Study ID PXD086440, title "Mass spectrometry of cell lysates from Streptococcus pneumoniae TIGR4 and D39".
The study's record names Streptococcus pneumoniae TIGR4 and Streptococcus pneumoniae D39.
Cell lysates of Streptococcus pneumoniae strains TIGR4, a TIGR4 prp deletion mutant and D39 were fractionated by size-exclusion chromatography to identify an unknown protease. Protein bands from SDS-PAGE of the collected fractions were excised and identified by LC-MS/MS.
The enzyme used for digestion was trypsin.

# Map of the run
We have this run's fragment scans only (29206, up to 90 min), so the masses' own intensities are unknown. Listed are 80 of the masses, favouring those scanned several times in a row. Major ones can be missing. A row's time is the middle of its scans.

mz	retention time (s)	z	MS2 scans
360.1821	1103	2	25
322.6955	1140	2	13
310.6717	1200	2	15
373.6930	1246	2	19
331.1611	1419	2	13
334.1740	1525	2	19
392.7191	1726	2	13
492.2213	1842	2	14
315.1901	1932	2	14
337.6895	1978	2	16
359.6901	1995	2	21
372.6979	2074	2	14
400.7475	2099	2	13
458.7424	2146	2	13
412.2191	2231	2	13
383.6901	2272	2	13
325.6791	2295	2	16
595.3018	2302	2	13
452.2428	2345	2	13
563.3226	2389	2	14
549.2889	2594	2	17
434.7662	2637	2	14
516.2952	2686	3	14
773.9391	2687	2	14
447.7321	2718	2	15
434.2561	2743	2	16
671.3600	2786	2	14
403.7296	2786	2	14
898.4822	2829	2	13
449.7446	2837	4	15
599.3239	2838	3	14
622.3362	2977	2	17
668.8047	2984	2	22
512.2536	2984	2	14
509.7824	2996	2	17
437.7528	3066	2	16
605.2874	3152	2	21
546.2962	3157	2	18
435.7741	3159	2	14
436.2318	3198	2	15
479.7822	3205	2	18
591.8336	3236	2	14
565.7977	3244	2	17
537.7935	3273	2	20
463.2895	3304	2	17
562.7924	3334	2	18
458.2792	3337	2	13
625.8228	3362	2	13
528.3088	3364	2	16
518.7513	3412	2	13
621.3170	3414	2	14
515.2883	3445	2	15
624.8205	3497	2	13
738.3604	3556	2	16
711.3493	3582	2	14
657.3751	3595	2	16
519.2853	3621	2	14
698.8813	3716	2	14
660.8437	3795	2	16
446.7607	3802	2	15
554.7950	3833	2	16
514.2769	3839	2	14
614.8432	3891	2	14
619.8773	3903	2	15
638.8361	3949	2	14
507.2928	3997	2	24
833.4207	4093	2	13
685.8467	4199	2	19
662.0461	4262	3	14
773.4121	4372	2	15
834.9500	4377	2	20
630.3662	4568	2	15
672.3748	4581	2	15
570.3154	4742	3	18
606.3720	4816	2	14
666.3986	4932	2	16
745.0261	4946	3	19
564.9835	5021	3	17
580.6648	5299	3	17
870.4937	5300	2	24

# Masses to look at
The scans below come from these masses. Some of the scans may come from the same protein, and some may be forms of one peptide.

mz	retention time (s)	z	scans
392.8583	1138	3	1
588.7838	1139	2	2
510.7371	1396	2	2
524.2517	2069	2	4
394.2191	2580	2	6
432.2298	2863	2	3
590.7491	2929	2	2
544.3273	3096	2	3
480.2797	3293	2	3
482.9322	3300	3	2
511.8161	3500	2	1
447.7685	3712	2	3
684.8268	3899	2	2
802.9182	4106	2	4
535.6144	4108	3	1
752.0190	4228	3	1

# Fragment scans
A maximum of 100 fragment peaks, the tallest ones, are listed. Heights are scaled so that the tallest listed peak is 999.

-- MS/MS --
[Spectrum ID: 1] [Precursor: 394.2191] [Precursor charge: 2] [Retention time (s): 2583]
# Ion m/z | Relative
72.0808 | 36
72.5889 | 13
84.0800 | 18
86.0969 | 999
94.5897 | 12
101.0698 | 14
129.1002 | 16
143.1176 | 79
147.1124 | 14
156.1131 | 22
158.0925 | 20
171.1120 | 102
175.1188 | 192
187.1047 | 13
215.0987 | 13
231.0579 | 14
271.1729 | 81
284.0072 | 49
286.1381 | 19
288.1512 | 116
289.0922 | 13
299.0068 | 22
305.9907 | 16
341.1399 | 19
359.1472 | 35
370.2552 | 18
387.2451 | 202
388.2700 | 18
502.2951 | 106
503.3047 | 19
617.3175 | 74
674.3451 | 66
Peptide matches:
  LGDDVIR	0.98
Protein: Phosphoenolpyruvate carboxylase (ppc, Q97QX6)
Assigned peaks: imm V at 72.0808 | imm L/I at 86.0969 | a2 at 143.1176 | y1-NH3 at 158.0925 | b2 at 171.1120 | y1 at 175.1188 | DD internal at 231.0579 | y2-NH3 at 271.1729 | b3 at 286.1381 | y4 at 502.2951 | y5 at 617.3175 | y6 at 674.3451

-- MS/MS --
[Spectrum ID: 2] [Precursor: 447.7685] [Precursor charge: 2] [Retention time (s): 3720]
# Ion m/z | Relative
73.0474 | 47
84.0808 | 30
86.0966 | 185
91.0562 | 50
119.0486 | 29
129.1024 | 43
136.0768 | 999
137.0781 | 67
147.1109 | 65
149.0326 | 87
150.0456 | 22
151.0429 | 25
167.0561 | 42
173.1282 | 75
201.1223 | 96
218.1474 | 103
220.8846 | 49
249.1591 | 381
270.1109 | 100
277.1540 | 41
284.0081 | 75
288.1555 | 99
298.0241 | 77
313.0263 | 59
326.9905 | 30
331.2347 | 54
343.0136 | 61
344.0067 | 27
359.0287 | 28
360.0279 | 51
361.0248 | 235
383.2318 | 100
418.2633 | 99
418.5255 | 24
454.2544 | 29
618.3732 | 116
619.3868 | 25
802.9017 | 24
Peptide matches:
  YLSLSLAK	0.99
Protein: Phosphoenolpyruvate carboxylase (ppc, Q97QX6)
Assigned peaks: imm K-NH3 at 84.0808 | imm L/I at 86.0966 | y1-H2O at 129.1024 | imm Y at 136.0768 | imm Y 13C at 137.0781 | y1 at 147.1109 | y2-NH3 at 201.1223 | y2 at 218.1474 | a2 at 249.1591 | b2 at 277.1540 | SLS internal at 288.1555 | y3 at 331.2347 | y4 at 418.2633 | y6 at 618.3732

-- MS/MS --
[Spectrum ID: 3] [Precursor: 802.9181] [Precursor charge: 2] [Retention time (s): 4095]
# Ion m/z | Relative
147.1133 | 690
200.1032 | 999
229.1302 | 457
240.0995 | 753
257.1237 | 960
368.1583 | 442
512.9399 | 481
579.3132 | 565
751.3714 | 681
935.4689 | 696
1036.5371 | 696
Peptide matches:
  AQQQLTAIGDEFGVK	0.90
Protein: Phosphoenolpyruvate carboxylase (ppc, Q97QX6)
Assigned peaks: y1 at 147.1133 | b2 at 200.1032 | QQ-CO internal at 229.1302 | QQ internal at 257.1237 | y5 at 579.3132 | y7 at 751.3714 | y9 at 935.4689 | y10 at 1036.5371

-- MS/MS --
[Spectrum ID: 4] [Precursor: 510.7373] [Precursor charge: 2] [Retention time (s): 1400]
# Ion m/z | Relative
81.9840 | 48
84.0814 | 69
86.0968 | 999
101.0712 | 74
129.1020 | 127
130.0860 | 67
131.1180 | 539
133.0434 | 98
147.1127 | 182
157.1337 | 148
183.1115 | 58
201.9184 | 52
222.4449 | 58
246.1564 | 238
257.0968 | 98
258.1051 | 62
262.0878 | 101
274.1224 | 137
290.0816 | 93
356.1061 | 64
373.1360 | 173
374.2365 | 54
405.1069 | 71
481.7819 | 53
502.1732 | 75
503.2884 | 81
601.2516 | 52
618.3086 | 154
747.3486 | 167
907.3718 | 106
Peptide matches:
  LC[Carbamidomethyl]EDEQVK	0.99
Protein: Phosphoenolpyruvate carboxylase (ppc, Q97QX6)
Assigned peaks: imm K-NH3 at 84.0814 | imm L/I at 86.0968 | imm Q at 101.0712 | y1-H2O at 129.1020 | y1-NH3 at 130.0860 | imm C(cam) at 133.0434 | y1 at 147.1127 | C[Carbamidomethyl]E-CO internal at 262.0878 | b2 at 274.1224 | C[Carbamidomethyl]E internal at 290.0816 | DEQ internal at 373.1360 | y3 at 374.2365 | C[Carbamidomethyl]ED internal at 405.1069 | y4 at 503.2884 | y5 at 618.3086 | y6 at 747.3486 | y7 at 907.3718

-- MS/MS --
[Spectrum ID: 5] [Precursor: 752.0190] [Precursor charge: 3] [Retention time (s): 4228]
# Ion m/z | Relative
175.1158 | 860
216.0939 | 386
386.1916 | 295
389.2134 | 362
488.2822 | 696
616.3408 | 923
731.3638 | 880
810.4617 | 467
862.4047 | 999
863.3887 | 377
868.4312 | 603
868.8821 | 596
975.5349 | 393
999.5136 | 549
Peptide matches:
  SDTNTPNRYETIMDQVVDR	0.90
Protein: Phosphoenolpyruvate carboxylase (ppc, Q97QX6)
Assigned peaks: y1 at 175.1158 | y3 at 389.2134 | y4 at 488.2822 | y5 at 616.3408 | y6 at 731.3638 | y7 at 862.4047 | y14²⁺ at 868.4312

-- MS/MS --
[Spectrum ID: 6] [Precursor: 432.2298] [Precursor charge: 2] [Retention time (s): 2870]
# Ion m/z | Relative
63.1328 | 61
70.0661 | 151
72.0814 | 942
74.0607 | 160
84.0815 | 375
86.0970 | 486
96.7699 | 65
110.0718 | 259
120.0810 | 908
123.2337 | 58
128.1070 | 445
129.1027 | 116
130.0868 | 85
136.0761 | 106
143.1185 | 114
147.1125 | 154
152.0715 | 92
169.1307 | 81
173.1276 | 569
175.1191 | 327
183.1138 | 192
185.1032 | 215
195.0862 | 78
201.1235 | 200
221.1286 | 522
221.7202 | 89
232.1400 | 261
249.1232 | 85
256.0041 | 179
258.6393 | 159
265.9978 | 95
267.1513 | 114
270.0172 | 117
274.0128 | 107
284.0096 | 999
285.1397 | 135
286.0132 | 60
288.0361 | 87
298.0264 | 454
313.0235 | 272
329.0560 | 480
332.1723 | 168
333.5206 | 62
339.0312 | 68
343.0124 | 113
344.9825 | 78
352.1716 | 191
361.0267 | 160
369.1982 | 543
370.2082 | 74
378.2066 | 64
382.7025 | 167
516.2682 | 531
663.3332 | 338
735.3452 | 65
Peptide matches:
  VTFFHGR	0.99
Protein: Phosphoenolpyruvate carboxylase (ppc, Q97QX6)
Assigned peaks: imm V at 72.0814 | imm T at 74.0607 | imm H at 110.0718 | imm F at 120.0810 | a2 at 173.1276 | y1 at 175.1191 | b2-H2O at 183.1138 | HG internal at 195.0862 | b2 at 201.1235 | TF-CO internal at 221.1286 | y2 at 232.1400 | TF internal at 249.1232 | y4²⁺ at 258.6393 | y5²⁺ at 332.1723 | y3-NH3 at 352.1716 | y3 at 369.1982 | y6²⁺ at 382.7025 | y4 at 516.2682 | y5 at 663.3332

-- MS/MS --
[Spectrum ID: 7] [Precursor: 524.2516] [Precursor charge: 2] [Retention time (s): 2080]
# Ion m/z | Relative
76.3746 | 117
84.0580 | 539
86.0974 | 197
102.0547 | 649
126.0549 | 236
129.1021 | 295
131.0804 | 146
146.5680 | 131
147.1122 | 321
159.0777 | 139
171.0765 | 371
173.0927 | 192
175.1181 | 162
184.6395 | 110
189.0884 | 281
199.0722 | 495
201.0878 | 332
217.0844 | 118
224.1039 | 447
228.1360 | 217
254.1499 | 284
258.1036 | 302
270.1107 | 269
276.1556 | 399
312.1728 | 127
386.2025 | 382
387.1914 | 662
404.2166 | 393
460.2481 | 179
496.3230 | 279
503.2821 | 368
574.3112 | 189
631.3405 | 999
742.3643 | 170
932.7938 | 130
Peptide matches:
  ESAEGAVQEK	0.99
Protein: Cell shape-determining protein (SPD_1380, A0A0H2ZR55)
Assigned peaks: a1 at 102.0547 | y1-H2O at 129.1021 | SA-CO internal at 131.0804 | y1 at 147.1122 | SA internal at 159.0777 | AE-CO internal at 173.0927 | a2 at 189.0884 | b2-H2O at 199.0722 | AE internal at 201.0878 | b2 at 217.0844 | VQ internal at 228.1360 | b3-H2O at 270.1107 | y2 at 276.1556 | y3-H2O at 386.2025 | y3-NH3 at 387.1914 | y3 at 404.2166 | y4 at 503.2821 | y5 at 574.3112 | y6 at 631.3405 | y7-H2O at 742.3643

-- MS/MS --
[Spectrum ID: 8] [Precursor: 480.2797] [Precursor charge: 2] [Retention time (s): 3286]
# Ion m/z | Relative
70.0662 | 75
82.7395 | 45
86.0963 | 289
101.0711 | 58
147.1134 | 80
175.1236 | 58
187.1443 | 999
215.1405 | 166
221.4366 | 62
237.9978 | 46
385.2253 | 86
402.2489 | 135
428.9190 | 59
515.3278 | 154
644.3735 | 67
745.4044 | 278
Peptide matches:
  TITEIGGLR	0.99
Protein: Phosphoenolpyruvate carboxylase (ppc, Q97QX6)
Assigned peaks: imm L/I at 86.0963 | a2 at 187.1443 | b2 at 215.1405 | y4-NH3 at 385.2253 | y4 at 402.2489 | y5 at 515.3278 | y6 at 644.3735

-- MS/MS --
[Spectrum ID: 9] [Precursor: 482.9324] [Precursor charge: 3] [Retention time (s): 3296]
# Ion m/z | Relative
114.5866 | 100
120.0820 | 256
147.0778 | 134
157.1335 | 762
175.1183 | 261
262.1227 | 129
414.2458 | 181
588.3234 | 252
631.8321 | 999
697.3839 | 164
Peptide matches:
  AISSFNIGSRPAAR	0.90
Protein: Phosphoenolpyruvate carboxylase (ppc, Q97QX6)
Assigned peaks: imm F at 120.0820 | a2 at 157.1335 | y1 at 175.1183 | y4 at 414.2458 | y11²⁺ at 588.3234 | y12²⁺ at 631.8321 | y7-NH3 at 697.3839

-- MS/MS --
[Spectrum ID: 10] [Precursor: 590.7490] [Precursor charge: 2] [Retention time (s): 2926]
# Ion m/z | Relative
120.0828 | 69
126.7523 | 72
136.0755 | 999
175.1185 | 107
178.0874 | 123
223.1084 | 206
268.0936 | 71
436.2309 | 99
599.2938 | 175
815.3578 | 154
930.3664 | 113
Peptide matches:
  YSDSEYFNR	0.99
Protein: Cell shape-determining protein (SPD_1380, A0A0H2ZR55)
Assigned peaks: imm F at 120.0828 | imm Y at 136.0755 | y1 at 175.1185 | a2 at 223.1084 | y3 at 436.2309 | y4 at 599.2938 | y6 at 815.3578

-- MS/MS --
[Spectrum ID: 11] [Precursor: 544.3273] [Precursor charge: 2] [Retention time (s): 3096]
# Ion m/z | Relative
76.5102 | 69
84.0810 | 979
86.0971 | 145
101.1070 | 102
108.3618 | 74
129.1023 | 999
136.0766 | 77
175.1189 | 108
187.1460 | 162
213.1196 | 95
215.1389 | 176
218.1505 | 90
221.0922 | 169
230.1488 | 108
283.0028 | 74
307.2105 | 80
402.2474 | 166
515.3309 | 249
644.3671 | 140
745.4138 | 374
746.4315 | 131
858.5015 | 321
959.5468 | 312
Relative to scan 8, this peptide measures about 128.10 Da heavier. Recurring here: scan 8's y4, y5 and y6.
Peptide matches:
  KTITEIGGLR	0.99
Protein: Phosphoenolpyruvate carboxylase (ppc, Q97QX6)
Assigned peaks: imm K-NH3 at 84.0810 | imm L/I at 86.0971 | a1 at 101.1070 | y1 at 175.1189 | b2-NH3 at 213.1196 | TI internal at 215.1389 | b2 at 230.1488 | y4 at 402.2474 | y5 at 515.3309 | y6 at 644.3671 | y7 at 745.4138 | y8 at 858.5015 | y9 at 959.5468

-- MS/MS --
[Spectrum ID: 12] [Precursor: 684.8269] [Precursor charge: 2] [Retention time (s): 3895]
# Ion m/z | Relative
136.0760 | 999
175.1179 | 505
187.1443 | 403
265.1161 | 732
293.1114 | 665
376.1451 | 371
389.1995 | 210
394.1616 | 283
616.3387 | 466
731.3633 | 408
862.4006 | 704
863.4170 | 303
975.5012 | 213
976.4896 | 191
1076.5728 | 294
Compared with scan 5, this peptide measures about 885.40 Da lighter. Shared peaks include scan 5's y1, y5, y6 and y7.
Peptide matches:
  YETIMDQVVDR	0.99
Protein: Phosphoenolpyruvate carboxylase (ppc, Q97QX6)
Assigned peaks: imm Y at 136.0760 | y1 at 175.1179 | a2 at 265.1161 | b2 at 293.1114 | b3-H2O at 376.1451 | b3 at 394.1616 | y5 at 616.3387 | y6 at 731.3633 | y7 at 862.4006

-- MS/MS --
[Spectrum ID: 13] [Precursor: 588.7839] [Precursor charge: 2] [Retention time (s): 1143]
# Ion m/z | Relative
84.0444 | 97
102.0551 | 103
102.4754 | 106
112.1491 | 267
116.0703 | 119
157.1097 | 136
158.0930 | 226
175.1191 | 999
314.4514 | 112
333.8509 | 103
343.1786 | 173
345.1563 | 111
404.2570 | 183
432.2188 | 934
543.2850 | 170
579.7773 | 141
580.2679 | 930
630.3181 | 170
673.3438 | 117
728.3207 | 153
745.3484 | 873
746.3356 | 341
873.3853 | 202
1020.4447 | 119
Peptide matches:
  RGELSSDQER	0.99
Protein: Phosphoenolpyruvate carboxylase (ppc, Q97QX6)
Assigned peaks: imm E-H2O at 84.0444 | imm E at 102.0551 | y1-H2O at 157.1097 | y1-NH3 at 158.0930 | y1 at 175.1191 | b3 at 343.1786 | y3 at 432.2188 | b5 at 543.2850 | parent-H2O²⁺ at 579.7773 | parent-NH3²⁺ at 580.2679 | b6 at 630.3181 | b7-NH3 at 728.3207 | b7 at 745.3484 | y9 at 1020.4447

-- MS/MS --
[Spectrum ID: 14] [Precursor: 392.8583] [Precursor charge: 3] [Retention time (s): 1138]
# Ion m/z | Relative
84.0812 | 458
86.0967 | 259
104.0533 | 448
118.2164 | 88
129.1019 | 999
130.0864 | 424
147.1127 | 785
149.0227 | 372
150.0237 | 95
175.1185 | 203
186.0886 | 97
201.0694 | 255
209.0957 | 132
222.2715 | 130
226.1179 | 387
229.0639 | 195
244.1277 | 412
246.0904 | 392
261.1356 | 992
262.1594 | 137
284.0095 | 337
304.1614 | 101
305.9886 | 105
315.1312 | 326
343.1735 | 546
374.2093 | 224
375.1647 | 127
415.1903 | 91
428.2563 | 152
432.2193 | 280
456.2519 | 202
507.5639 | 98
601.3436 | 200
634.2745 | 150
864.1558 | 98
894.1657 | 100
Same neutral mass as scan 13, at another charge and at about the same time. The peaks in common include scan 13's b3, y1 and y3.
Peptide matches:
  RGELSSDQER	0.99
Protein: Phosphoenolpyruvate carboxylase (ppc, Q97QX6)
Assigned peaks: imm L/I at 86.0967 | y1 at 175.1185 | y2 at 304.1614 | b3 at 343.1735 | y3-NH3 at 415.1903 | y3 at 432.2193 | b4 at 456.2519 | y5 at 634.2745

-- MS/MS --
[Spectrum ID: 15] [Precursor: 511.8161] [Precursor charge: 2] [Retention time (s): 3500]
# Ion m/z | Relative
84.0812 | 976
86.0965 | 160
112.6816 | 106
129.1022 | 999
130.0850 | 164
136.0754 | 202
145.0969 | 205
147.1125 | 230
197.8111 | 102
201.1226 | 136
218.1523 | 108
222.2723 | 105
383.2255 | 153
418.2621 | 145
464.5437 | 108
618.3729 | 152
Against scan 2, the neutral mass is about 128.10 Da heavier. Recurring here: scan 2's y1, y2, y4 and y6.
Peptide matches:
  KYLSLSLAK	0.99
Protein: Phosphoenolpyruvate carboxylase (ppc, Q97QX6)
Assigned peaks: imm K-NH3 at 84.0812 | imm L/I at 86.0965 | y1-H2O at 129.1022 | y1-NH3 at 130.0850 | imm Y at 136.0754 | y1 at 147.1125 | y2-NH3 at 201.1226 | y2 at 218.1523 | y4 at 418.2621 | y6 at 618.3729

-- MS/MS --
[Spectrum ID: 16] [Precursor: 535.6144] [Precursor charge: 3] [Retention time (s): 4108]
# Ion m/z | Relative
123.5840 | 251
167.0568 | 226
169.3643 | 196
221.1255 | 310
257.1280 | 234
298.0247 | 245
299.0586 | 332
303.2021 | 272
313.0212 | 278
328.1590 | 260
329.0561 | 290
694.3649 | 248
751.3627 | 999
Peptide matches:
  AQQQLTAIGDEFGVK	0.60
  another sequence or form	0.40
Protein: Phosphoenolpyruvate carboxylase (ppc, Q97QX6), if the peptide is right
Assigned peaks: y3 at 303.2021 | b3 at 328.1590 | y13-H2O²⁺ at 694.3649 | y7 at 751.3627

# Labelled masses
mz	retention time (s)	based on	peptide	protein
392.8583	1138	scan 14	RGELSSDQER	ppc
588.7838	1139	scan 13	RGELSSDQER	ppc
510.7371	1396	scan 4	LC[Carbamidomethyl]EDEQVK	ppc
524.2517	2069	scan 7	ESAEGAVQEK	Cell shape-determining protein (A0A0H2ZR55)
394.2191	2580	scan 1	LGDDVIR	ppc
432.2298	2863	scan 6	VTFFHGR	ppc
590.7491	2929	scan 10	YSDSEYFNR	Cell shape-determining protein (A0A0H2ZR55)
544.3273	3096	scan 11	KTITEIGGLR	ppc
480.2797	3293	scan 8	TITEIGGLR	ppc
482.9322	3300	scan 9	AISSFNIGSRPAAR	ppc
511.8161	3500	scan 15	KYLSLSLAK	ppc
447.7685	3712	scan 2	YLSLSLAK	ppc
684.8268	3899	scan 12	YETIMDQVVDR	ppc
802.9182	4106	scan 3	AQQQLTAIGDEFGVK	ppc
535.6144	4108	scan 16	AQQQLTAIGDEFGVK (uncertain)	ppc, if the peptide is right
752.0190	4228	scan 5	SDTNTPNRYETIMDQVVDR	ppc

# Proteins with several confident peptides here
- Scans 1, 2, 3, 4, 5, 6, 8, 9, 11, 12, 13, 14 and 15: 12 peptides of Phosphoenolpyruvate carboxylase (ppc, Q97QX6). These scans cover residues 472-478, 532-540, 575-596, 663-681, 708-731, 805-812 and 872-881 of its 898 residues. Scan 16 may belong here too.
- Scans 7 and 10: 2 peptides of Cell shape-determining protein (SPD_1380, A0A0H2ZR55). These scans cover residues 217-225 and 388-397 of its 531 residues.